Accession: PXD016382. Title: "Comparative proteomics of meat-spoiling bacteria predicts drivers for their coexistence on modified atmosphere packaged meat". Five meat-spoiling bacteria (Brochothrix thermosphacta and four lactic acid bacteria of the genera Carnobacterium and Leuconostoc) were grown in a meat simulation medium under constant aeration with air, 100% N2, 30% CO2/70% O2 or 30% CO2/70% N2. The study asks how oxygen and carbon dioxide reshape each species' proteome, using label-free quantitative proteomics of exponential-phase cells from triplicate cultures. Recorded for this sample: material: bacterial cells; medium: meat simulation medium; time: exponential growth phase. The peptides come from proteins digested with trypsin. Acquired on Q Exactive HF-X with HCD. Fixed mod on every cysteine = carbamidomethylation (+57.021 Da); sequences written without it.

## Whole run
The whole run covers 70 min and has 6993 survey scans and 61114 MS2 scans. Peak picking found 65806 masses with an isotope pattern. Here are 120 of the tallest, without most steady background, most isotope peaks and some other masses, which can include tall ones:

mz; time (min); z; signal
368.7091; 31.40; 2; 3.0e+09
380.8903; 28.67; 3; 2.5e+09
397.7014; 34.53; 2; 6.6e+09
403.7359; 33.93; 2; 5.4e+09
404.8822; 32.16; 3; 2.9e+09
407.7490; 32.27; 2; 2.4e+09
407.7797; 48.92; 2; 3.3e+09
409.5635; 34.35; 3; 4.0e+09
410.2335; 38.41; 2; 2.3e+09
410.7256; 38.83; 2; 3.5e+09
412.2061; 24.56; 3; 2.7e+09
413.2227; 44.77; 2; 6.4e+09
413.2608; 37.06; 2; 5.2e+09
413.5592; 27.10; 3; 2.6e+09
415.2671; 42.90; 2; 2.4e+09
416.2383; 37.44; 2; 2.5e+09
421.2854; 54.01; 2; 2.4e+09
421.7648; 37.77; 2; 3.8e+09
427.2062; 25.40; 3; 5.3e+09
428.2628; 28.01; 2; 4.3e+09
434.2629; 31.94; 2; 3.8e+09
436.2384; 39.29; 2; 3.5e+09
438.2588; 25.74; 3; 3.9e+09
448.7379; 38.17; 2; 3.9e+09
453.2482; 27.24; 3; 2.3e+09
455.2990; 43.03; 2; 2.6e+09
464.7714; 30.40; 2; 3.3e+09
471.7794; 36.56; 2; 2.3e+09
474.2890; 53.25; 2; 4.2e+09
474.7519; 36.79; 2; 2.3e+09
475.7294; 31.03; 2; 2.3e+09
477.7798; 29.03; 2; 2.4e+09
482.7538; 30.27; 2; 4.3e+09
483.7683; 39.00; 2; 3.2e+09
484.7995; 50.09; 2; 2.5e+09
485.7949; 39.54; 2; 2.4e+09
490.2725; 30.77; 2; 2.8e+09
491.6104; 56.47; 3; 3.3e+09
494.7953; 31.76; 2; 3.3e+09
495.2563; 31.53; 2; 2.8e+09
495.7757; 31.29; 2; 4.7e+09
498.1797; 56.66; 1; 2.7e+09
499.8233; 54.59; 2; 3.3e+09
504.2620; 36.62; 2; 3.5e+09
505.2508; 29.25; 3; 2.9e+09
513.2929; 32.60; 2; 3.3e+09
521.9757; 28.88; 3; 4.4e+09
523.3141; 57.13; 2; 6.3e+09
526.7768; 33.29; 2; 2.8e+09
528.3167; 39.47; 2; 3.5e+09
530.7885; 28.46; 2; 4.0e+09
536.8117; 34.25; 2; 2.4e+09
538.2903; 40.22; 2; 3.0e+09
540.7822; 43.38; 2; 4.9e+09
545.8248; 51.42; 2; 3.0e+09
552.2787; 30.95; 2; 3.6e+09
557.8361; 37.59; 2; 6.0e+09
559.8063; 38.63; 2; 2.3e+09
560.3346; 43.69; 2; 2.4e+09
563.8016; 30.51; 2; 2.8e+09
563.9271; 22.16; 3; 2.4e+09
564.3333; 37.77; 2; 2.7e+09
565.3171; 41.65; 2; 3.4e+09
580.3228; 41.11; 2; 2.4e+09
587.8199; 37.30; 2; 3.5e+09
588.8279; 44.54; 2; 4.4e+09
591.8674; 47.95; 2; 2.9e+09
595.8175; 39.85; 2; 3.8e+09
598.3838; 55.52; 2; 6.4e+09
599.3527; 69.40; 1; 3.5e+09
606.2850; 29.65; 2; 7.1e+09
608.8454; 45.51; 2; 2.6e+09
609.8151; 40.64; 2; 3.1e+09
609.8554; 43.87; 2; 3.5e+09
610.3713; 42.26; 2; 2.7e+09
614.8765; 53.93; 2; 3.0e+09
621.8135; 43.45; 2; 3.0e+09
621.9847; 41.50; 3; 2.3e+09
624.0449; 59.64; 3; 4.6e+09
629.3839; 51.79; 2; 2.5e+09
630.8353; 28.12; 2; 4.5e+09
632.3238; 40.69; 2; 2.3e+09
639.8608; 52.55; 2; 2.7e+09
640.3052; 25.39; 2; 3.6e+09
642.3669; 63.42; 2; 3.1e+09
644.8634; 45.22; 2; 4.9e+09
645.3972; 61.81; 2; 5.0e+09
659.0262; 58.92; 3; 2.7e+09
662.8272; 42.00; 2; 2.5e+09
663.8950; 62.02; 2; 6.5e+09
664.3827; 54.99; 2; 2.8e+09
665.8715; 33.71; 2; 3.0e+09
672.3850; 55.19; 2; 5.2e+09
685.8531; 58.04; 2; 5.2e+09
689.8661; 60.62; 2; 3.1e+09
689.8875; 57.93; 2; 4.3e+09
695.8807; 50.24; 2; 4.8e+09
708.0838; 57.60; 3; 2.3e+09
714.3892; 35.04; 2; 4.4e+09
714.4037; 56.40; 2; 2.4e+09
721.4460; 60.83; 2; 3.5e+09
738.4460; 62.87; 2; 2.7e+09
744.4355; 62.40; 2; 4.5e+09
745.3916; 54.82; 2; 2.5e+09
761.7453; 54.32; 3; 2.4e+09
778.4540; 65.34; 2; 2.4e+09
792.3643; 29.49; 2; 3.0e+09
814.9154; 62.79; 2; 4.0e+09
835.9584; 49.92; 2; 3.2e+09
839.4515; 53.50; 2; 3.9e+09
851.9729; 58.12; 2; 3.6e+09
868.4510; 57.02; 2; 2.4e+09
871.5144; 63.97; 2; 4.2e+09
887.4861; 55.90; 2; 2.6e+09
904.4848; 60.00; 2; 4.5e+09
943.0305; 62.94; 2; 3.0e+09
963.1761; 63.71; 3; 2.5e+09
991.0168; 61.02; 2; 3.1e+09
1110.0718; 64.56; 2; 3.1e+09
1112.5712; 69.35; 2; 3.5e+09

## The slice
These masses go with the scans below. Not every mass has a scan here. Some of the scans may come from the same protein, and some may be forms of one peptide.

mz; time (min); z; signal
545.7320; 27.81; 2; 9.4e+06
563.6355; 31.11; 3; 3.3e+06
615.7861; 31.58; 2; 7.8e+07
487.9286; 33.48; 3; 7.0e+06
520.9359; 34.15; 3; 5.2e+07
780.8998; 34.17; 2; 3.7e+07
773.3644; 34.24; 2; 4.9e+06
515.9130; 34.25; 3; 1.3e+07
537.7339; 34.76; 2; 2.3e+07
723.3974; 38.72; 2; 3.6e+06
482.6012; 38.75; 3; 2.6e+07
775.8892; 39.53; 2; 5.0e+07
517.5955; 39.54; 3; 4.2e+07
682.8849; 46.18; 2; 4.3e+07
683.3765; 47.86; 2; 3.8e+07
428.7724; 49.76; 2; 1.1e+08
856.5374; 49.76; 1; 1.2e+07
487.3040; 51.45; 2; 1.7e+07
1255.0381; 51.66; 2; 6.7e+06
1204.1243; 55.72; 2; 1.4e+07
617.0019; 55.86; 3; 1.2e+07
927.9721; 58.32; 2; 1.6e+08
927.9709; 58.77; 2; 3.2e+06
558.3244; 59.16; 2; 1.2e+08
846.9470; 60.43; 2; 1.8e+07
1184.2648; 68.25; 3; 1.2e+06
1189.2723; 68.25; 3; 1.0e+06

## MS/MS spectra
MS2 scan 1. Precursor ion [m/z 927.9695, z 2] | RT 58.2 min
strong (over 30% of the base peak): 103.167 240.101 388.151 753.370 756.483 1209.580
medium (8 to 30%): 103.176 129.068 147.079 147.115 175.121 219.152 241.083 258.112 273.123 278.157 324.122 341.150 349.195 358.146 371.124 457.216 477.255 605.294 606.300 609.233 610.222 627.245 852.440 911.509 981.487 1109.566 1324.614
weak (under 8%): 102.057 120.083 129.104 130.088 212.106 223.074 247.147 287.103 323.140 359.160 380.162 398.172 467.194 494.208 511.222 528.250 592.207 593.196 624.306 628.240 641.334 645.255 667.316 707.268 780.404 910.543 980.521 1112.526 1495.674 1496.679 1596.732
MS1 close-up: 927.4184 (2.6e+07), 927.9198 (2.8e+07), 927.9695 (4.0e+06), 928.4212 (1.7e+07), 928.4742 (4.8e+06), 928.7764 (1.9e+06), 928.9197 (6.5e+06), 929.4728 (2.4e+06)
Possible peptides:
1) FVEEQIESLLNQDYK | 0.90
Source protein: Glycosyltransferase (CKN69_00195, A0A7Z8G679)
Assignments: 102.057 is immonium E | 120.083 is immonium F | 129.104 is y1-H2O | 130.088 is y1-NH3 | 147.115 is y1 | 219.152 is a2 | 247.147 is b2 | 667.316 is y5 | 780.404 is y6 | 980.521 is y8 | 1109.566 is y9
Looks chimeric with: EQTGNDPMEVFEQAMK/2 at m/z 927.42, with 258.112 is b2 | 278.157 is y2 | 349.195 is y3 | 359.160 is b3 | 477.255 is y4 | 606.300 is y5 | 645.255 is b6 | 753.370 is y6 | 852.440 is y7 | 981.487 is y8 | 1112.526 is y9 | 1209.580 is y10 | 1324.614 is y11 | 1495.674 is y13 | 1596.732 is y14

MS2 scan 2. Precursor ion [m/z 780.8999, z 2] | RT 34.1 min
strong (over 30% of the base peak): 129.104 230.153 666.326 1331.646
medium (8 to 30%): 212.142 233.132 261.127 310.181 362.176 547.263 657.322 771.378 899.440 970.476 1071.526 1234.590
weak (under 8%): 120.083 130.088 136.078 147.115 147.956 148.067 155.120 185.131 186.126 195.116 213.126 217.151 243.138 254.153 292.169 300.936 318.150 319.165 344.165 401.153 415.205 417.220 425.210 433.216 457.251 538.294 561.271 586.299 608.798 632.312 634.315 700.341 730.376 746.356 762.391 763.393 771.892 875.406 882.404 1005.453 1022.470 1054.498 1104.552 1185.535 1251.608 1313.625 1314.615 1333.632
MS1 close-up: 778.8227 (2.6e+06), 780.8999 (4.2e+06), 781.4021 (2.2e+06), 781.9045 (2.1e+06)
Possible peptides:
1) TKPYTAQANEFYK | 0.99
Source protein: Glycosyltransferase (CKN69_00195, A0A7Z8G679)
Assignments: 120.083 is immonium F | 129.104 is y1-H2O | 130.088 is y1-NH3 | 136.078 is immonium Y | 147.115 is y1 | 212.142 is b2-H2O | 213.126 is b2-NH3 | 230.153 is b2 | 233.132 is internal-PY-CO | 261.127 is internal-PY | 292.169 is y2-H2O | 310.181 is y2 | 344.165 is internal-PYT-H2O | 362.176 is internal-PYT | 433.216 is internal-PYTA | 457.251 is y3 | 561.271 is internal-PYTAQ | 586.299 is y4 | 608.798 is y10-H2O 2+ | 632.312 is internal-PYTAQA | 657.322 is y11-H2O 2+ | 666.326 is y11 2+ | 700.341 is y5 | 730.376 is y12 2+ | 771.378 is y6 | 771.892 is precursor-H2O 2+ | 882.404 is y7-NH3 | 899.440 is y7 | 970.476 is y8 | 1054.498 is y9-NH3 | 1071.526 is y9 | 1104.552 is b10 | 1234.590 is y10 | 1251.608 is b11 | 1313.625 is y11-H2O | 1314.615 is y11-NH3 | 1331.646 is y11

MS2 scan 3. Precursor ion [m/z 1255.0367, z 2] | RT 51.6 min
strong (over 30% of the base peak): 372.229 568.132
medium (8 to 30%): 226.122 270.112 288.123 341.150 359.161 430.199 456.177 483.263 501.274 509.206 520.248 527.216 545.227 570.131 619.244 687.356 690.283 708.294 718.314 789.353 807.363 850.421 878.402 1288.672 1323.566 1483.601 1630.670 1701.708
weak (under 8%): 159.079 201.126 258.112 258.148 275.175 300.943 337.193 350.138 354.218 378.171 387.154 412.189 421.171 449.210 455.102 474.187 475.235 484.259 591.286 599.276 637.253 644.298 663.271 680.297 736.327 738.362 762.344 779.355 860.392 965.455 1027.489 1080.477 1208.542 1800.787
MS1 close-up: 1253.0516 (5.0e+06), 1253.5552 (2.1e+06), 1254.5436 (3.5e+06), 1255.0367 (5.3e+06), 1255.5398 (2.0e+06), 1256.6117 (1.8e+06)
Possible peptides:
1) ASEAADYVAFCDQDDYWEPQK at M+1 | 0.99
Source protein: Glycosyltransferase (CKN69_00195, A0A7Z8G679)
Assignments: 159.079 is b2 | 226.122 is internal-PQ | 258.112 is internal-AAD | 258.148 is y2-NH3 | 270.112 is b3-H2O | 275.175 is y2 | 288.123 is b3 | 341.150 is b4-H2O | 350.138 is internal-ADY | 354.218 is y3-H2O | 359.161 is b4 | 372.229 is y3 | 378.171 is internal-DYV | 387.154 is internal-EAAD | 412.189 is b5-H2O | 430.199 is b5 | 449.210 is internal-ADYV | 483.263 is y4-H2O | 501.274 is y4 | 527.216 is b6-H2O | 545.227 is b6 | 680.297 is a7 | 687.356 is y5 | 690.283 is b7-H2O | 708.294 is b7 | 789.353 is b8-H2O | 807.363 is b8 | 850.421 is y6 | 860.392 is b9-H2O | 878.402 is b9 | 965.455 is y7 | 1080.477 is y8 | 1208.542 is y9 | 1323.566 is y10 | 1483.601 is y11 | 1630.670 is y12 | 1701.708 is y13 | 1800.787 is y14

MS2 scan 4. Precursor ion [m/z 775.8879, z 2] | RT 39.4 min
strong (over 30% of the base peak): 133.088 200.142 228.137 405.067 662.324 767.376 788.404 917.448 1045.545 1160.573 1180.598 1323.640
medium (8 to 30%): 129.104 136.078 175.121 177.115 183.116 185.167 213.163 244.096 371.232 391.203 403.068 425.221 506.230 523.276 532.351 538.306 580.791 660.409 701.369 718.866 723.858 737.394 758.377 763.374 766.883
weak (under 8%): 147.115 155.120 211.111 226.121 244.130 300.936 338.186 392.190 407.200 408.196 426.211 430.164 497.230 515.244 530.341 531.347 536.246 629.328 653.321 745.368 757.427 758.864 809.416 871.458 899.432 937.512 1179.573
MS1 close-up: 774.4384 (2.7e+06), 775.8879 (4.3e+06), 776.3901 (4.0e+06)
Possible peptides:
1) NLYDKESYISYR | 0.99
Source protein: Glycosyltransferase (CKN69_00195, A0A7Z8G679)
Assignments: 136.078 is immonium Y | 175.121 is y1 | 200.142 is a2 | 211.111 is b2-NH3 | 228.137 is b2 | 338.186 is y2 | 391.203 is b3 | 392.190 is internal-LYD | 407.200 is internal-YDK | 408.196 is y3-NH3 | 425.221 is y3 | 506.230 is b4 | 523.276 is y8 2+ | 536.246 is internal-YDKE | 538.306 is y4 | 580.791 is y9 2+ | 653.321 is y10-H2O 2+ | 662.324 is y10 2+ | 701.369 is y5 | 718.866 is y11 2+ | 745.368 is b6-H2O | 763.374 is b6 | 766.883 is precursor-H2O 2+ | 767.376 is precursor-NH3 2+ | 788.404 is y6 | 899.432 is y7-H2O | 917.448 is y7 | 1045.545 is y8 | 1160.573 is y9 | 1323.640 is y10

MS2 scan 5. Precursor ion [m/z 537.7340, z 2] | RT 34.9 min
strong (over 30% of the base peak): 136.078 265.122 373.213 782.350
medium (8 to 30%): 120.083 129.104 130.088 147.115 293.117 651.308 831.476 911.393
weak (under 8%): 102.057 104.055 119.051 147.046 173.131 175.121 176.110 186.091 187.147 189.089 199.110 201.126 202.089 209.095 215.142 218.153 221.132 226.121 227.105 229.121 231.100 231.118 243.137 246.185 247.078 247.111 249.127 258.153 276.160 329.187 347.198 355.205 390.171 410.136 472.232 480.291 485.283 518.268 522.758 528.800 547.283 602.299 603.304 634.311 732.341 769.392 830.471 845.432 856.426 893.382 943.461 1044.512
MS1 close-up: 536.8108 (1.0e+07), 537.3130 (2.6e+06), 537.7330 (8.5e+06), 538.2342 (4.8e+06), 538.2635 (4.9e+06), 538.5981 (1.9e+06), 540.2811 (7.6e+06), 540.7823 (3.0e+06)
Possible peptides:
1) YEMDYPEK | 0.99
Source protein: Glycosyltransferase (CKN69_00195, A0A7Z8G679)
Assignments: 102.057 is immonium E | 104.055 is immonium M | 129.104 is y1-H2O | 130.088 is y1-NH3 | 136.078 is immonium Y | 147.115 is y1 | 199.110 is internal-PE-CO | 209.095 is internal-PE-H2O | 227.105 is internal-PE | 247.078 is internal-MD | 265.122 is a2 | 276.160 is y2 | 293.117 is b2 | 355.205 is y3-H2O | 373.213 is y3 | 390.171 is internal-YPE | 518.268 is y4-H2O | 651.308 is y5 | 782.350 is y6 | 893.382 is y7-H2O | 911.393 is y7

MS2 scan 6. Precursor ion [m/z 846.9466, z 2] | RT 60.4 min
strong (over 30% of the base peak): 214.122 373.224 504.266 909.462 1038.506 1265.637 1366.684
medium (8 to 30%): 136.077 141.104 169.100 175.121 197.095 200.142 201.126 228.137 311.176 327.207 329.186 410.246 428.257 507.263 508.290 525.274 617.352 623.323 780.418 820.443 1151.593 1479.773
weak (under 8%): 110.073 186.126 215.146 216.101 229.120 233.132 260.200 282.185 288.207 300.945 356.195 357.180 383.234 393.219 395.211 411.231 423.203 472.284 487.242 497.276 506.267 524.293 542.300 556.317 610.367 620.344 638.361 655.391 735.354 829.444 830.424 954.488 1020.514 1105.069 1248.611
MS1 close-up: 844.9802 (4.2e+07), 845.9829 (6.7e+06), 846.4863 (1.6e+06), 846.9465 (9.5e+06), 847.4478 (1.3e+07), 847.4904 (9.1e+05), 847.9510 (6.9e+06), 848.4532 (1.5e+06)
Possible peptides:
1) VNLTNLEEYIMPTR | 0.99
Source protein: Pantothenate kinase (coaA, A0AAW8R7T4)
Assignments: 136.077 is immonium Y | 175.121 is y1 | 186.126 is a2 | 197.095 is b2-NH3 | 200.142 is internal-NL-CO | 214.122 is b2 | 216.101 is internal-TN | 228.137 is internal-NL | 311.176 is internal-NLT-H2O | 327.207 is b3 | 329.186 is internal-NLT | 356.195 is y3-NH3 | 357.180 is internal-NLE | 373.224 is y3 | 410.246 is b4-H2O | 411.231 is b4-NH3 | 428.257 is b4 | 487.242 is y4-NH3 | 504.266 is y4 | 524.293 is b5-H2O | 525.274 is b5-NH3 | 542.300 is b5 | 617.352 is y5 | 638.361 is b6-NH3 | 655.391 is b6 | 780.418 is y6 | 909.462 is y7 | 1038.506 is y8 | 1151.593 is y9 | 1248.611 is y10-NH3 | 1265.637 is y10 | 1366.684 is y11 | 1479.773 is y12

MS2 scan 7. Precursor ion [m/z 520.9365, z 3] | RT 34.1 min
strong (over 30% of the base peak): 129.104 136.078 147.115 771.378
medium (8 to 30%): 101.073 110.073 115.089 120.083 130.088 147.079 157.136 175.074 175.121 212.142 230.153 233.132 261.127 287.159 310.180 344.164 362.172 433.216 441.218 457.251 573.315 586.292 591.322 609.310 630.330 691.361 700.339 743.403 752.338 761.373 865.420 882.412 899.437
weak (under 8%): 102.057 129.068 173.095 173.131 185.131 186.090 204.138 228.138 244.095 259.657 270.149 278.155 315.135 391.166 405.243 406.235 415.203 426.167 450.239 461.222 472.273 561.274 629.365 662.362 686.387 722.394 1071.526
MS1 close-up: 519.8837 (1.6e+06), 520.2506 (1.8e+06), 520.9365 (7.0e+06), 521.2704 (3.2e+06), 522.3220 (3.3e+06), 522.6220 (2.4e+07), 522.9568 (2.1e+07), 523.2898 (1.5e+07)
The same neutral mass as scan 2, at another charge and at about the same time. Shared peaks include that scan's y1, y2, y3, y4, y5, y6, y7 and y9.
Possible peptides:
1) TKPYTAQANEFYK | 0.99
Source protein: Glycosyltransferase (CKN69_00195, A0A7Z8G679)
Assignments: 101.073 is immonium Q | 102.057 is immonium E | 120.083 is immonium F | 129.104 is y1-H2O | 130.088 is y1-NH3 | 136.078 is immonium Y | 147.079 is y2-NH3 2+ | 147.115 is y1 | 212.142 is b2-H2O | 230.153 is b2 | 287.159 is b5-H2O 2+ | 310.180 is y2 | 315.135 is internal-ANE | 391.166 is internal-NEF | 433.216 is internal-PYTA | 441.218 is y7-H2O 2+ | 457.251 is y3 | 561.274 is internal-PYTAQ | 573.315 is b5-H2O | 586.292 is y4 | 591.322 is b5 | 662.362 is b6 | 700.339 is y5 | 771.378 is y6 | 882.412 is y7-NH3 | 899.437 is y7 | 1071.526 is y9

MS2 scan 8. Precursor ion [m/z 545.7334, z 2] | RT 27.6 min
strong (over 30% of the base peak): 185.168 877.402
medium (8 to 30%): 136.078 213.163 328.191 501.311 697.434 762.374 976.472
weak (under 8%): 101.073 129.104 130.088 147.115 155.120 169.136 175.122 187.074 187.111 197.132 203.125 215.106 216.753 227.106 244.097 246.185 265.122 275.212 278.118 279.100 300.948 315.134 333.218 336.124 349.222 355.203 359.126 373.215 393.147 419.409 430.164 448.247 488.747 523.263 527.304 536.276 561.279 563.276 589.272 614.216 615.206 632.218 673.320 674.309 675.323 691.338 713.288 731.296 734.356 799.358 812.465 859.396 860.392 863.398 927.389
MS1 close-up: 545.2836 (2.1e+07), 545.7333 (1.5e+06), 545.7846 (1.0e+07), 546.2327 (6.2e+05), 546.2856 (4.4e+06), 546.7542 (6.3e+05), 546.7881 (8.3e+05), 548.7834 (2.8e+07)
Relative to scan 5, this peptide measures about 16.00 Da heavier. Recurring here: that scan's y1 and y3. Moved by the same mass: scan 5's y7 to 927.389.
Possible peptides:
1) YEM[+15.9949]DYPEK | 0.90
Source protein: Glycosyltransferase (CKN69_00195, A0A7Z8G679)
Assignments: 130.088 is y1-NH3 | 136.078 is immonium Y | 147.115 is y1 | 265.122 is a2 | 355.203 is y3-H2O | 373.215 is y3 | 536.276 is y4 | 927.389 is y7

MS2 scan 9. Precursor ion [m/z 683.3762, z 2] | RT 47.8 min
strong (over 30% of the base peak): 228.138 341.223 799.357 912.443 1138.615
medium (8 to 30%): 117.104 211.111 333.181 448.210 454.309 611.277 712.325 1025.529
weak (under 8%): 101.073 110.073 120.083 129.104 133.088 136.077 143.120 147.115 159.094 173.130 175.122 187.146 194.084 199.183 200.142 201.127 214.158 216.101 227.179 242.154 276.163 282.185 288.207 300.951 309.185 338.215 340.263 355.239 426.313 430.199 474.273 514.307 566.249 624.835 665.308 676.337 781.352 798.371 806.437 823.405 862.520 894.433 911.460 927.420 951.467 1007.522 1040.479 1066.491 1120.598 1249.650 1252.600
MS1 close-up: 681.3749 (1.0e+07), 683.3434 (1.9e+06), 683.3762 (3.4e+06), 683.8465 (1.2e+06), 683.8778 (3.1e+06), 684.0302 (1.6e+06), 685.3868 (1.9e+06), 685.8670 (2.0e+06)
Possible peptides:
1) VQILLSTYN[+0.9840]GEK | 0.99
Source protein: Glycosyltransferase (CKN69_00195, A0A7Z8G679)
Assignments: 101.073 is immonium Q | 129.104 is y1-H2O | 136.077 is immonium Y | 147.115 is y1 | 173.130 is internal-LS-CO | 199.183 is internal-IL-CO | 200.142 is a2 | 201.127 is internal-LS | 211.111 is b2-NH3 | 214.158 is internal-QI-CO | 227.179 is internal-IL | 228.138 is b2 | 242.154 is internal-QI | 276.163 is y2 | 333.181 is y3 | 340.263 is internal-ILL | 341.223 is b3 | 355.239 is internal-QIL | 426.313 is a4 | 430.199 is y4-H2O | 448.210 is y4 | 454.309 is b4 | 611.277 is y5 | 624.835 is y11-H2O 2+ | 712.325 is y6 | 781.352 is y7-H2O | 799.357 is y7 | 894.433 is y8-H2O | 912.443 is y8 | 1007.522 is y9-H2O | 1025.529 is y9 | 1120.598 is y10-H2O | 1138.615 is y10 | 1249.650 is y11-NH3

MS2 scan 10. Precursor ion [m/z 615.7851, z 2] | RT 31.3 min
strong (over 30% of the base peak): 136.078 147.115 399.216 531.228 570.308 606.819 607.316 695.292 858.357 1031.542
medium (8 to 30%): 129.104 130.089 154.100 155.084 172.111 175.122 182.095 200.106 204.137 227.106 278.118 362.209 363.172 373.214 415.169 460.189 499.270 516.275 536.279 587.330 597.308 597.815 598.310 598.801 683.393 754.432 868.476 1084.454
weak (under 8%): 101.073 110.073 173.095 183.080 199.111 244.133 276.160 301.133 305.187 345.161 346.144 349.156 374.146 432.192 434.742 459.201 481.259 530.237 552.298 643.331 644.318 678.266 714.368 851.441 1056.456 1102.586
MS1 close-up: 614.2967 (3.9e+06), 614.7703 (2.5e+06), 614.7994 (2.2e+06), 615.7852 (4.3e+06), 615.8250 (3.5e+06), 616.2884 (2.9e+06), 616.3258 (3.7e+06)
Against scan 5, this peptide measures about 156.10 Da heavier. The peaks in common include that scan's y1, y2 and y3.
Possible peptides:
1) RYEMDYPEK | 0.99
Source protein: Glycosyltransferase (CKN69_00195, A0A7Z8G679)
Assignments: 129.104 is y1-H2O | 130.089 is y1-NH3 | 136.078 is immonium Y | 147.115 is y1 | 276.160 is y2 | 373.214 is y3 | 432.192 is b3-NH3 | 536.279 is y4 | 678.266 is b5-NH3 | 695.292 is b5 | 858.357 is b6 | 1056.456 is y8-H2O | 1084.454 is b8

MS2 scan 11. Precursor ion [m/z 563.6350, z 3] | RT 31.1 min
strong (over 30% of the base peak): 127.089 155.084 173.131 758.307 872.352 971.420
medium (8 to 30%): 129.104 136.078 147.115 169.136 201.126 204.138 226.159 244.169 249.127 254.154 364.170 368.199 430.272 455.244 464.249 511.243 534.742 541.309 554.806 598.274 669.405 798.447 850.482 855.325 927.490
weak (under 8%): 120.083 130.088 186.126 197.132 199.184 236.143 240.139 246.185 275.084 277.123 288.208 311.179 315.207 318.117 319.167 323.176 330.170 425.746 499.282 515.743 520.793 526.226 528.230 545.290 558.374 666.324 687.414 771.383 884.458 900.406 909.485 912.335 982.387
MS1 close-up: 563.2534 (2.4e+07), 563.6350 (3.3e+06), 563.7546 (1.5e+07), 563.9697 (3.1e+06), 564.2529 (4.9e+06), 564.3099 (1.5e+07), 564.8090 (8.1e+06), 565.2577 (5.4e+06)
Against scan 2, the neutral mass is about 128.10 Da heavier. The peaks in common include scan 2's y1, y6 and y11 2+.
Possible peptides:
1) KTKPYTAQANEFYK | 0.60
2) something else | 0.40
Source protein: Glycosyltransferase (CKN69_00195, A0A7Z8G679), if the peptide is right
Assignments: 120.083 is immonium F | 130.088 is y1-NH3 | 136.078 is immonium Y | 147.115 is y1 | 666.324 is y11 2+ | 771.383 is y6

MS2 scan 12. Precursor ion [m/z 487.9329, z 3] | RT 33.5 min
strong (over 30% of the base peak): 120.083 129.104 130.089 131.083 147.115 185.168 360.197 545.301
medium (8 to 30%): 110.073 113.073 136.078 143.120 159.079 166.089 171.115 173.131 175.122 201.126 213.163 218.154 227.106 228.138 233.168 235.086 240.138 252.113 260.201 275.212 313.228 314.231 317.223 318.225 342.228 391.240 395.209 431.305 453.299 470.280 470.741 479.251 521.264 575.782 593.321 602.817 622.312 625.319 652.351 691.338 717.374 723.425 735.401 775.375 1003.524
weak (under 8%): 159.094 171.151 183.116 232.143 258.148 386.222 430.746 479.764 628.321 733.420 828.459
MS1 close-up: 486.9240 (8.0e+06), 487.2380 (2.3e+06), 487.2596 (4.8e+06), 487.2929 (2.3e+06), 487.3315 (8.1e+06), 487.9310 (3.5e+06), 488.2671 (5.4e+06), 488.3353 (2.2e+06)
Possible peptides:
1) IVVM[+15.9949]DDDNIGVKK | 0.99
Source protein: Glycosyltransferase (CKN69_00195, A0A7Z8G679)
Assignments: 129.104 is y1-H2O | 130.089 is y1-NH3 | 147.115 is y1 | 185.168 is a2 | 213.163 is b2 | 275.212 is y2 | 431.305 is y4 | 575.782 is y10 2+ | 593.321 is y11-CH4SO 2+ | 625.319 is y11 2+ | 1003.524 is y9

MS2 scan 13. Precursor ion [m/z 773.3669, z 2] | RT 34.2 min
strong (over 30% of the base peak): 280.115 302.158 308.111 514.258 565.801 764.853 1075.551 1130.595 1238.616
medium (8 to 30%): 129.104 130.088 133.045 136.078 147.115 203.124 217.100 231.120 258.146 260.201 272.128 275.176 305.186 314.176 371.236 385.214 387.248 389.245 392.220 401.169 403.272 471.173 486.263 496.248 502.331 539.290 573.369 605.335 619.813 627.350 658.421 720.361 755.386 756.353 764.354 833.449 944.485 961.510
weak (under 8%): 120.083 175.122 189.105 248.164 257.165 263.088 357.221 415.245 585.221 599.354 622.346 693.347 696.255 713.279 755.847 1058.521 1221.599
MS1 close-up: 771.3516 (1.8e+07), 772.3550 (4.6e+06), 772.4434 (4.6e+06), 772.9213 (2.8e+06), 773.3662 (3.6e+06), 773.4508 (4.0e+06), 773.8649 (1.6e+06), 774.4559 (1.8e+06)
Possible peptides:
1) CFYNQLDSDKQK | 0.99
Source protein: Glycosyltransferase (CKN69_00195, A0A7Z8G679)
Assignments: 120.083 is immonium F | 129.104 is y1-H2O | 130.088 is y1-NH3 | 133.045 is a1 | 136.078 is immonium Y | 147.115 is y1 | 257.165 is y2-H2O | 258.146 is y2-NH3 | 275.176 is y2 | 280.115 is a2 | 308.111 is b2 | 403.272 is y3 | 471.173 is b3 | 585.221 is b4 | 605.335 is y5 | 619.813 is y10 2+ | 693.347 is y11 2+ | 696.255 is b5-NH3 | 713.279 is b5 | 720.361 is y6 | 764.354 is precursor-H2O 2+ | 764.853 is precursor-NH3 2+ | 833.449 is y7 | 944.485 is y8-NH3 | 961.510 is y8 | 1058.521 is y9-NH3 | 1075.551 is y9 | 1221.599 is y10-NH3 | 1238.616 is y10

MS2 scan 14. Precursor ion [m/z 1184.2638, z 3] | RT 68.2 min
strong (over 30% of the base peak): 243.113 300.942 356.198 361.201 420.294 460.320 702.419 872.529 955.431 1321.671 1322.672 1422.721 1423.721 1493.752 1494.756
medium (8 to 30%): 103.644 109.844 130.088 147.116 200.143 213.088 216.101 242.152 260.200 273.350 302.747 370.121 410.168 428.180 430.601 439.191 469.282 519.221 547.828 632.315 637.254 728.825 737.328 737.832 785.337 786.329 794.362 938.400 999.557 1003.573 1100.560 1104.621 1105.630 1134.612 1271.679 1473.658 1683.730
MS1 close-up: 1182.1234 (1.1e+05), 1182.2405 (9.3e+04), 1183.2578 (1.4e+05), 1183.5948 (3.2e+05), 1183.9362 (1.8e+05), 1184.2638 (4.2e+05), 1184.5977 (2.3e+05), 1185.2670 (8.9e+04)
Possible peptides:
1) QSPDPEMGIGFENALIQNIATGCTMGINQSLLK at M+3 | 0.70
2) QSPDPEMGIGFENALIQN[+0.9840]IATGCTMGINQSLLK at M+2 | 0.10
3) something else | 0.20
Source protein: Glycosyltransferase (CKN69_00195, A0A7Z8G679), if the peptide is right
Assignments, taking the likeliest candidate: 130.088 is y1-NH3 | 147.116 is y1 | 216.101 is b2 | 260.200 is y2 | 356.198 is internal-IQN | 410.168 is b4-H2O | 428.180 is b4 | 460.320 is y4 | 469.282 is internal-LIQN | 637.254 is b6-NH3 | 702.419 is y6 | 872.529 is y8 | 938.400 is b9-NH3 | 955.431 is b9 | 1003.573 is y9 | 1104.621 is y10 | 1105.630 is y10 13C | 1321.671 is y12 | 1322.672 is y12 13C | 1422.721 is y13 | 1423.721 is y13 13C | 1473.658 is b14 | 1493.752 is y14 | 1494.756 is y14 13C

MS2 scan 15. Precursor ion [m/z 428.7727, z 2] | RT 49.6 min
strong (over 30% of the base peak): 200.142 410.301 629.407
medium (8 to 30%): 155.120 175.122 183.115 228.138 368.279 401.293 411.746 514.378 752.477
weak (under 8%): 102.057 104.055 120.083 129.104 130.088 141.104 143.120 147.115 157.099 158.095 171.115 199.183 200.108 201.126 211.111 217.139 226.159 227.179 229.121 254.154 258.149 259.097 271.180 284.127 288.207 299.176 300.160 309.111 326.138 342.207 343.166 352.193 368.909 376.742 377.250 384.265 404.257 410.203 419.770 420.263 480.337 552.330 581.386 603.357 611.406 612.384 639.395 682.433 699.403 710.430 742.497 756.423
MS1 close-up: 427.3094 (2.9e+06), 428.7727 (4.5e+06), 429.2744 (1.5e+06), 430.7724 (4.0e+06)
Possible peptides:
1) NIDILIR | 0.99
Source protein: Glycosyltransferase (CKN69_00195, A0A7Z8G679)
Assignments: 158.095 is y1-NH3 | 175.122 is y1 | 199.183 is internal-IL-CO | 200.142 is a2 | 201.126 is internal-ID-CO | 211.111 is b2-NH3 | 227.179 is internal-IL | 228.138 is b2 | 229.121 is internal-ID | 271.180 is y2-NH3 | 288.207 is y2 | 326.138 is b3-NH3 | 342.207 is internal-IDI | 343.166 is b3 | 384.265 is y3-NH3 | 401.293 is y3 | 419.770 is precursor-H2O 2+ | 420.263 is precursor-NH3 2+ | 514.378 is y4 | 612.384 is y5-NH3 | 629.407 is y5 | 742.497 is y6

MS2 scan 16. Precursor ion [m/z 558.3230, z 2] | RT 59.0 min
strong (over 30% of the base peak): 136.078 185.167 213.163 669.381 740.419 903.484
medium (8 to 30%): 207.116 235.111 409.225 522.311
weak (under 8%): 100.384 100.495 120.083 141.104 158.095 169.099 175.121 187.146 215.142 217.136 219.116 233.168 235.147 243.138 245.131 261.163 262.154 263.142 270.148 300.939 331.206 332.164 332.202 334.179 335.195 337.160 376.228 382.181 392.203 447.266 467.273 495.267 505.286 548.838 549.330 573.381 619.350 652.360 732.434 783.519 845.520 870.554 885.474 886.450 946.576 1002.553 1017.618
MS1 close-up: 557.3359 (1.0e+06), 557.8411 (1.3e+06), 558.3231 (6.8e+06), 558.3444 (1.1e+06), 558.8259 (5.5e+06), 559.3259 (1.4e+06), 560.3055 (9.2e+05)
Possible peptides:
1) LVYAFLFSR | 0.99
Source protein: Glycosyltransferase (CKN69_00195, A0A7Z8G679)
Assignments: 120.083 is immonium F | 136.078 is immonium Y | 158.095 is y1-NH3 | 175.121 is y1 | 185.167 is a2 | 207.116 is internal-YA-CO | 213.163 is b2 | 219.116 is internal-AF | 233.168 is internal-FL-CO | 235.111 is internal-YA | 235.147 is internal-VY-CO | 245.131 is y2-NH3 | 261.163 is internal-FL | 262.154 is y2 | 263.142 is internal-VY | 332.202 is internal-AFL | 334.179 is internal-VYA | 335.195 is y5 2+ | 376.228 is b3 | 382.181 is internal-YAF | 392.203 is y3-NH3 | 409.225 is y3 | 447.266 is b4 | 495.267 is internal-YAFL | 505.286 is y4-NH3 | 522.311 is y4 | 652.360 is y5-NH3 | 669.381 is y5 | 740.419 is y6 | 885.474 is y7-H2O | 886.450 is y7-NH3 | 903.484 is y7 | 1002.553 is y8

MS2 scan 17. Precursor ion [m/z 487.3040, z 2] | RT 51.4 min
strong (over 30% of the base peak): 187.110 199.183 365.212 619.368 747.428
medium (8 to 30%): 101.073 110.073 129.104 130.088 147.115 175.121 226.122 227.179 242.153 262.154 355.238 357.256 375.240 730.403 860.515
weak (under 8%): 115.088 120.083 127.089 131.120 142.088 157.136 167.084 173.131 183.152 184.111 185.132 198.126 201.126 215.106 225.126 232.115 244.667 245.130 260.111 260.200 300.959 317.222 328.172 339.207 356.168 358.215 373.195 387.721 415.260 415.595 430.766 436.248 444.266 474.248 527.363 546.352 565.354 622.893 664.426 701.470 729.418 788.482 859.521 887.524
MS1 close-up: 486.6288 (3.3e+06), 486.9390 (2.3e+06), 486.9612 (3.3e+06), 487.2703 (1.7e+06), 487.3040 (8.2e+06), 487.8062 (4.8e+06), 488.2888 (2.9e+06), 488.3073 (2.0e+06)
Possible peptides:
1) LLQMILSR | 0.99
Source protein: Pantothenate kinase (coaA, A0AAW8R7T4)
Assignments: 101.073 is immonium Q | 173.131 is internal-LS-CO | 175.121 is y1 | 199.183 is a2 | 201.126 is internal-LS | 227.179 is b2 | 232.115 is internal-QM-CO | 242.153 is internal-LQ | 244.667 is y4 2+ | 245.130 is y2-NH3 | 260.111 is internal-QM | 262.154 is y2 | 355.238 is b3 | 358.215 is y3-NH3 | 365.212 is y6-H2O 2+ | 373.195 is internal-LQM | 375.240 is y3 | 619.368 is y5 | 729.418 is y6-H2O | 730.403 is y6-NH3 | 747.428 is y6 | 860.515 is y7

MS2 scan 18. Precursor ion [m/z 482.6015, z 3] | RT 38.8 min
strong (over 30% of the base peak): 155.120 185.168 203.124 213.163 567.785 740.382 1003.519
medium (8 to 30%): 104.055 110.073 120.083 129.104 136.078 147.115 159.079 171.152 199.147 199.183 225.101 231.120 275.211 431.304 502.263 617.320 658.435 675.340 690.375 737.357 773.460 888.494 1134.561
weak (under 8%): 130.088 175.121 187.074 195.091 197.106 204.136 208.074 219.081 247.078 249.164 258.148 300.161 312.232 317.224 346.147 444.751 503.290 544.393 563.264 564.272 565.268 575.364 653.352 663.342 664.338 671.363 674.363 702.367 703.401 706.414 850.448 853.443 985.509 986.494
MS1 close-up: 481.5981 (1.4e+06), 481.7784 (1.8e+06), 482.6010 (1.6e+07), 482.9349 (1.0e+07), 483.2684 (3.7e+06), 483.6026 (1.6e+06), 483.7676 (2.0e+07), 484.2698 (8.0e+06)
Against scan 12, the neutral mass is about 15.99 Da lighter. The peaks in common include scan 12's b2, y1, y2, y4 and y9. Moved by the same mass, divided by the ion's charge: that scan's y10 2+ to 567.785, y11 2+ to 617.320.
Possible peptides:
1) IVVMDDDNIGVKK | 0.99
Source protein: Glycosyltransferase (CKN69_00195, A0A7Z8G679)
Assignments: 104.055 is immonium M | 129.104 is y1-H2O | 130.088 is y1-NH3 | 147.115 is y1 | 171.152 is internal-VV-CO | 185.168 is a2 | 199.147 is internal-VV | 203.124 is internal-VM-CO | 213.163 is b2 | 219.081 is internal-MD-CO | 231.120 is internal-VM | 247.078 is internal-MD | 275.211 is y2 | 312.232 is b3 | 346.147 is internal-VMD | 431.304 is y4 | 444.751 is y8 2+ | 502.263 is y9 2+ | 544.393 is y5 | 567.785 is y10 2+ | 617.320 is y11 2+ | 658.435 is y6 | 773.460 is y7 | 888.494 is y8 | 985.509 is y9-H2O | 986.494 is y9-NH3 | 1003.519 is y9 | 1134.561 is y10

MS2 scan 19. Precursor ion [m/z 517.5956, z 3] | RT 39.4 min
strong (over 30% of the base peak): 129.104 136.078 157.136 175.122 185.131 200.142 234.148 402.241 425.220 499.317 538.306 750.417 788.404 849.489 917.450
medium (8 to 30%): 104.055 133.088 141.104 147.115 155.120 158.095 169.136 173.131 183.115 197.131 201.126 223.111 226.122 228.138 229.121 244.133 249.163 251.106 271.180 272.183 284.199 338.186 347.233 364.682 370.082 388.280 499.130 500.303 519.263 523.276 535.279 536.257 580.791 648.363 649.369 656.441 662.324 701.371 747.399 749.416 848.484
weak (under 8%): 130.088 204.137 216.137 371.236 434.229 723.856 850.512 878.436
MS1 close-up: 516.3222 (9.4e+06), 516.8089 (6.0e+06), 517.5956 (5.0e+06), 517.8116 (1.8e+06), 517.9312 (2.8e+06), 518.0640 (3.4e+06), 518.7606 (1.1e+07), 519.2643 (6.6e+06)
The same neutral mass as scan 4, at another charge and at about the same time. Shared peaks include that scan's y3, y4, y5, y6, y7, y8 2+, y9 2+ and y10 2+.
Possible peptides:
1) NLYDKESYISYR | 0.99
Source protein: Glycosyltransferase (CKN69_00195, A0A7Z8G679)
Assignments: 136.078 is immonium Y | 158.095 is y1-NH3 | 175.122 is y1 | 200.142 is a2 | 228.138 is b2 | 338.186 is y2 | 425.220 is y3 | 523.276 is y8 2+ | 538.306 is y4 | 580.791 is y9 2+ | 662.324 is y10 2+ | 701.371 is y5 | 788.404 is y6 | 917.450 is y7
Looks chimeric with: AIVTLTAESK/2 at m/z 516.81, with 147.115 is y1 | 185.131 is b2 | 234.148 is y2 | 284.199 is b3 | 434.229 is y4 | 535.279 is y5 | 648.363 is y6 | 749.416 is y7 | 848.484 is y8

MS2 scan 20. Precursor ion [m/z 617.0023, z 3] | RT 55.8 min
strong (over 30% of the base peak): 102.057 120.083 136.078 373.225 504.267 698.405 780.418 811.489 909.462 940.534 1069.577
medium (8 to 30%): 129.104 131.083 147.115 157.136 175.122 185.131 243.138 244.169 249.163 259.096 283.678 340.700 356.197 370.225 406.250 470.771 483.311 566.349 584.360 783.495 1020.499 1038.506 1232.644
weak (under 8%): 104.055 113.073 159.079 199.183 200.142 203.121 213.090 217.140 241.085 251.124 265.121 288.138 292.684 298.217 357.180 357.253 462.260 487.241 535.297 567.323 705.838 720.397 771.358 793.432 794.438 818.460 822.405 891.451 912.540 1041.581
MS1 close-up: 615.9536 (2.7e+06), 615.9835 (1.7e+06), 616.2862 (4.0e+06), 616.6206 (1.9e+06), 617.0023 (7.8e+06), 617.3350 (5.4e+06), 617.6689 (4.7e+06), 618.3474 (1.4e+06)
Against scan 6, the neutral mass is about 156.11 Da heavier. Shared peaks include that scan's y1, y3, y4, y6, y7 and y8. Shifted by that mass: that scan's b2 to 370.225 (b3 here), b3 to 483.311 (b4 here), b4 to 584.360 (b5 here), b5 to 698.405 (b6 here), b6 to 811.489 (b7 here).
Possible peptides:
1) RVNLTNLEEYIMPTR | 0.99
Source protein: Pantothenate kinase (coaA, A0AAW8R7T4)
Assignments: 102.057 is immonium E | 104.055 is immonium M | 120.083 is b2-NH3 2+ | 136.078 is immonium Y | 175.122 is y1 | 241.085 is internal-EE-H2O | 243.138 is internal-LE | 259.096 is internal-EE | 283.678 is b5-H2O 2+ | 292.684 is b5 2+ | 340.700 is b6-H2O 2+ | 356.197 is y3-NH3 | 357.180 is internal-NLE | 370.225 is b3 | 373.225 is y3 | 406.250 is b7 2+ | 462.260 is b8-NH3 2+ | 470.771 is b8 2+ | 483.311 is b4 | 487.241 is y4-NH3 | 504.267 is y4 | 535.297 is b9 2+ | 566.349 is b5-H2O | 584.360 is b5 | 698.405 is b6 | 780.418 is y6 | 783.495 is a7 | 811.489 is b7 | 891.451 is y7-H2O | 909.462 is y7 | 912.540 is a8 | 940.534 is b8 | 1020.499 is y8-H2O | 1038.506 is y8 | 1041.581 is a9 | 1069.577 is b9 | 1232.644 is b10

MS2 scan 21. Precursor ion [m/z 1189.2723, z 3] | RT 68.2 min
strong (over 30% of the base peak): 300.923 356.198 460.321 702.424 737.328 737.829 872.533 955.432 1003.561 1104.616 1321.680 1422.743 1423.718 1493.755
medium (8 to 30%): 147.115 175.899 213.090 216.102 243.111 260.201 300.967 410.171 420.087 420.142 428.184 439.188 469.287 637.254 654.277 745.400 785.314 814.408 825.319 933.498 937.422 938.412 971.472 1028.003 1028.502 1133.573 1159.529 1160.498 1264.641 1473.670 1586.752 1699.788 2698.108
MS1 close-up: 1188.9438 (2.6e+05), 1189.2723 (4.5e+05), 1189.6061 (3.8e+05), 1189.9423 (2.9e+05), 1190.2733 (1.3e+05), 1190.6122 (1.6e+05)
Possible peptides:
1) QSPDPEM[+15.9949]GIGFENALIQNIATGCTMGINQSLLK at M+2 | 0.70
2) QSPDPEMGIGFENALIQNIATGCTM[+15.9949]GINQSLLK at M+2 | 0.20
Source protein: Glycosyltransferase (CKN69_00195, A0A7Z8G679)
Assignments, taking the likeliest candidate: 147.115 is y1 | 216.102 is b2 | 260.201 is y2 | 356.198 is internal-IQN | 410.171 is b4-H2O | 428.184 is b4 | 439.188 is internal-PDPE | 460.321 is y4 | 469.287 is internal-LIQN | 637.254 is b6-NH3 | 654.277 is b6 | 702.424 is y6 | 872.533 is y8 | 1003.561 is y9 | 1104.616 is y10 | 1264.641 is y11 | 1321.680 is y12 | 1422.743 is y13 | 1493.755 is y14

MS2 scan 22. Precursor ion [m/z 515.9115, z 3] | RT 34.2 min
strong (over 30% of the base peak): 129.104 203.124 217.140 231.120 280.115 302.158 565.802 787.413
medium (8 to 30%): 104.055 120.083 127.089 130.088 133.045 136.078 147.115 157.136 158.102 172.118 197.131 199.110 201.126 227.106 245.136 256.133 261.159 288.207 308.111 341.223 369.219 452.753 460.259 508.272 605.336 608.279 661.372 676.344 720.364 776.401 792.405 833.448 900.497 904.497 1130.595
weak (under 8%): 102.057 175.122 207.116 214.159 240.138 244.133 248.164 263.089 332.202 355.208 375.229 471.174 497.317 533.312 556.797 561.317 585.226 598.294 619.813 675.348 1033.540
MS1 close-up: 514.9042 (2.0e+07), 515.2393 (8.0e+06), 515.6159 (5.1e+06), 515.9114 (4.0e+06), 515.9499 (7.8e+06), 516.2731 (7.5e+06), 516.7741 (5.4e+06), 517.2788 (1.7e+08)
The same neutral mass as scan 13, at another charge and at about the same time. Recurring here: scan 13's b2, b3, b4, y1, y5, y6, y7 and y10 2+.
Possible peptides:
1) CFYNQLDSDKQK | 0.99
Source protein: Glycosyltransferase (CKN69_00195, A0A7Z8G679)
Assignments: 120.083 is immonium F | 129.104 is y1-H2O | 130.088 is y1-NH3 | 133.045 is a1 | 136.078 is immonium Y | 147.115 is y1 | 280.115 is a2 | 308.111 is b2 | 471.174 is b3 | 585.226 is b4 | 605.336 is y5 | 619.813 is y10 2+ | 720.364 is y6 | 833.448 is y7

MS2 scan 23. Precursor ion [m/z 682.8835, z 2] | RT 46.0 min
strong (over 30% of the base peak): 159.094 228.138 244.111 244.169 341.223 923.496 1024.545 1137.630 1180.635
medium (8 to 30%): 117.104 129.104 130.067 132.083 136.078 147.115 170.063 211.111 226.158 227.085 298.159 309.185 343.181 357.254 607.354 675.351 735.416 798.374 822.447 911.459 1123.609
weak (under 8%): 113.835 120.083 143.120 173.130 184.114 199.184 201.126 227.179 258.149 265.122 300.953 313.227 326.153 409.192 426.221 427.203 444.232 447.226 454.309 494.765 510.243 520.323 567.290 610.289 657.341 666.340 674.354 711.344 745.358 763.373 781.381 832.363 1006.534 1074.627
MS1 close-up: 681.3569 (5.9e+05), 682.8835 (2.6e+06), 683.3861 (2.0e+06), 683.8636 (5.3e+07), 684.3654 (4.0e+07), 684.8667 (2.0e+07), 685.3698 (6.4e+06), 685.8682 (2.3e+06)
Against scan 9, this peptide measures about 0.99 Da lighter. Shared peaks include that scan's b2, b3, b4 and y1. Moved by the same mass: scan 9's y4 to 447.226, y5 to 610.289, y6 to 711.344, y7 to 798.374, y8 to 911.459.
Possible peptides:
1) VQILLSTYNGEK | 0.99
Source protein: Glycosyltransferase (CKN69_00195, A0A7Z8G679)
Assignments: 129.104 is y1-H2O | 136.078 is immonium Y | 147.115 is y1 | 211.111 is b2-NH3 | 228.138 is b2 | 258.149 is y2-H2O | 313.227 is a3 | 341.223 is b3 | 447.226 is y4 | 454.309 is b4 | 610.289 is y5 | 711.344 is y6 | 798.374 is y7 | 911.459 is y8 | 1006.534 is y9-H2O | 1024.545 is y9 | 1137.630 is y10

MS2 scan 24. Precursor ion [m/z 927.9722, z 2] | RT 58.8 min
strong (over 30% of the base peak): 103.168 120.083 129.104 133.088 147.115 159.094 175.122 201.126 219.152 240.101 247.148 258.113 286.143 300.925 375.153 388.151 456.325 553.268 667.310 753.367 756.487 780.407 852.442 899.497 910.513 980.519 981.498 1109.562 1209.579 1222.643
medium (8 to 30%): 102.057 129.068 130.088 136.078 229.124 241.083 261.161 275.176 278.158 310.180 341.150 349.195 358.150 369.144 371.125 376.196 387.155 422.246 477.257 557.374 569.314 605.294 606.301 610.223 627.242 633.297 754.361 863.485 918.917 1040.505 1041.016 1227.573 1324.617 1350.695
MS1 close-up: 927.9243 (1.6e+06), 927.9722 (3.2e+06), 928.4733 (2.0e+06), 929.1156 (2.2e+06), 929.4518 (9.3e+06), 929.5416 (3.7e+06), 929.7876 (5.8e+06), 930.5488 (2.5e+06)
The same precursor as scan 1. Shared peaks include that scan's b2, y1, y5, y6, y8 and y9.
Possible peptides:
1) FVEEQIESLLNQDYK | 0.99
Source protein: Glycosyltransferase (CKN69_00195, A0A7Z8G679)
Assignments: 102.057 is immonium E | 120.083 is immonium F | 129.104 is y1-H2O | 130.088 is y1-NH3 | 136.078 is immonium Y | 147.115 is y1 | 219.152 is a2 | 247.148 is b2 | 310.180 is y2 | 369.144 is internal-EEQ-H2O | 376.196 is b3 | 387.155 is internal-EEQ | 553.268 is y4 | 633.297 is b5 | 667.310 is y5 | 780.407 is y6 | 980.519 is y8 | 1109.562 is y9 | 1222.643 is y10 | 1350.695 is y11
Looks chimeric with: EQTGNDPMEVFEQAMK/2 at m/z 927.42, with 258.113 is b2 | 278.158 is y2 | 349.195 is y3 | 477.257 is y4 | 606.301 is y5 | 753.367 is y6 | 852.442 is y7 | 1209.579 is y10 | 1324.617 is y11

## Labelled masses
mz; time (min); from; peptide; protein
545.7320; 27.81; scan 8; YEM[+15.9949]DYPEK; Glycosyltransferase (A0A7Z8G679)
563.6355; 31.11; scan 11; KTKPYTAQANEFYK (uncertain); Glycosyltransferase (A0A7Z8G679), if the peptide is right
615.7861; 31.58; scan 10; RYEMDYPEK; Glycosyltransferase (A0A7Z8G679)
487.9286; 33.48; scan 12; IVVM[+15.9949]DDDNIGVKK; Glycosyltransferase (A0A7Z8G679)
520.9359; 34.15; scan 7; TKPYTAQANEFYK; Glycosyltransferase (A0A7Z8G679)
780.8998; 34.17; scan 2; TKPYTAQANEFYK; Glycosyltransferase (A0A7Z8G679)
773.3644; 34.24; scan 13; CFYNQLDSDKQK; Glycosyltransferase (A0A7Z8G679)
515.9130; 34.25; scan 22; CFYNQLDSDKQK; Glycosyltransferase (A0A7Z8G679)
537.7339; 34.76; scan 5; YEMDYPEK; Glycosyltransferase (A0A7Z8G679)
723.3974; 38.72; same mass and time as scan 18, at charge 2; IVVMDDDNIGVKK; Glycosyltransferase (A0A7Z8G679)
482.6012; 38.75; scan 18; IVVMDDDNIGVKK; Glycosyltransferase (A0A7Z8G679)
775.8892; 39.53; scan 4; NLYDKESYISYR; Glycosyltransferase (A0A7Z8G679)
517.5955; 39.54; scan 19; NLYDKESYISYR; Glycosyltransferase (A0A7Z8G679)
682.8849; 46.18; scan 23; VQILLSTYNGEK; Glycosyltransferase (A0A7Z8G679)
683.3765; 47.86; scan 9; VQILLSTYN[+0.9840]GEK; Glycosyltransferase (A0A7Z8G679)
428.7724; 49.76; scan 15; NIDILIR; Glycosyltransferase (A0A7Z8G679)
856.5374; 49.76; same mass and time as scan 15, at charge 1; NIDILIR; Glycosyltransferase (A0A7Z8G679)
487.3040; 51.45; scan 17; LLQMILSR; coaA
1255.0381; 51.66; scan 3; ASEAADYVAFCDQDDYWEPQK at M+1; Glycosyltransferase (A0A7Z8G679)
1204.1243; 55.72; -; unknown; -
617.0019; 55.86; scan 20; RVNLTNLEEYIMPTR; coaA
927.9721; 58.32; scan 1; FVEEQIESLLNQDYK; Glycosyltransferase (A0A7Z8G679)
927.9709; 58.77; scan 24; FVEEQIESLLNQDYK; Glycosyltransferase (A0A7Z8G679)
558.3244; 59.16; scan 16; LVYAFLFSR; Glycosyltransferase (A0A7Z8G679)
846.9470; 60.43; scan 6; VNLTNLEEYIMPTR; coaA
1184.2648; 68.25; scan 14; QSPDPEMGIGFENALIQNIATGCTMGINQSLLK at M+3 (uncertain); Glycosyltransferase (A0A7Z8G679), if the peptide is right
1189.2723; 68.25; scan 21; QSPDPEM[+15.9949]GIGFENALIQNIATGCTMGINQSLLK at M+2 (site uncertain); Glycosyltransferase (A0A7Z8G679)

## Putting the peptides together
- Scans 1, 2, 3, 4, 5, 7, 8, 9, 10, 12, 13, 15, 16, 18, 19, 21, 22, 23 and 24: 12 peptides of Glycosyltransferase (CKN69_00195, A0A7Z8G679). These scans cover residues 4-37, 51-72, 81-101, 136-168, 197-208 and 238-271 of its 306 residues. Scans 11 and 14 may belong here too.
- Scans 6, 17 and 20: 3 peptides of Pantothenate kinase (coaA, A0AAW8R7T4). These scans cover residues 102-109 and 270-284 of its 307 residues.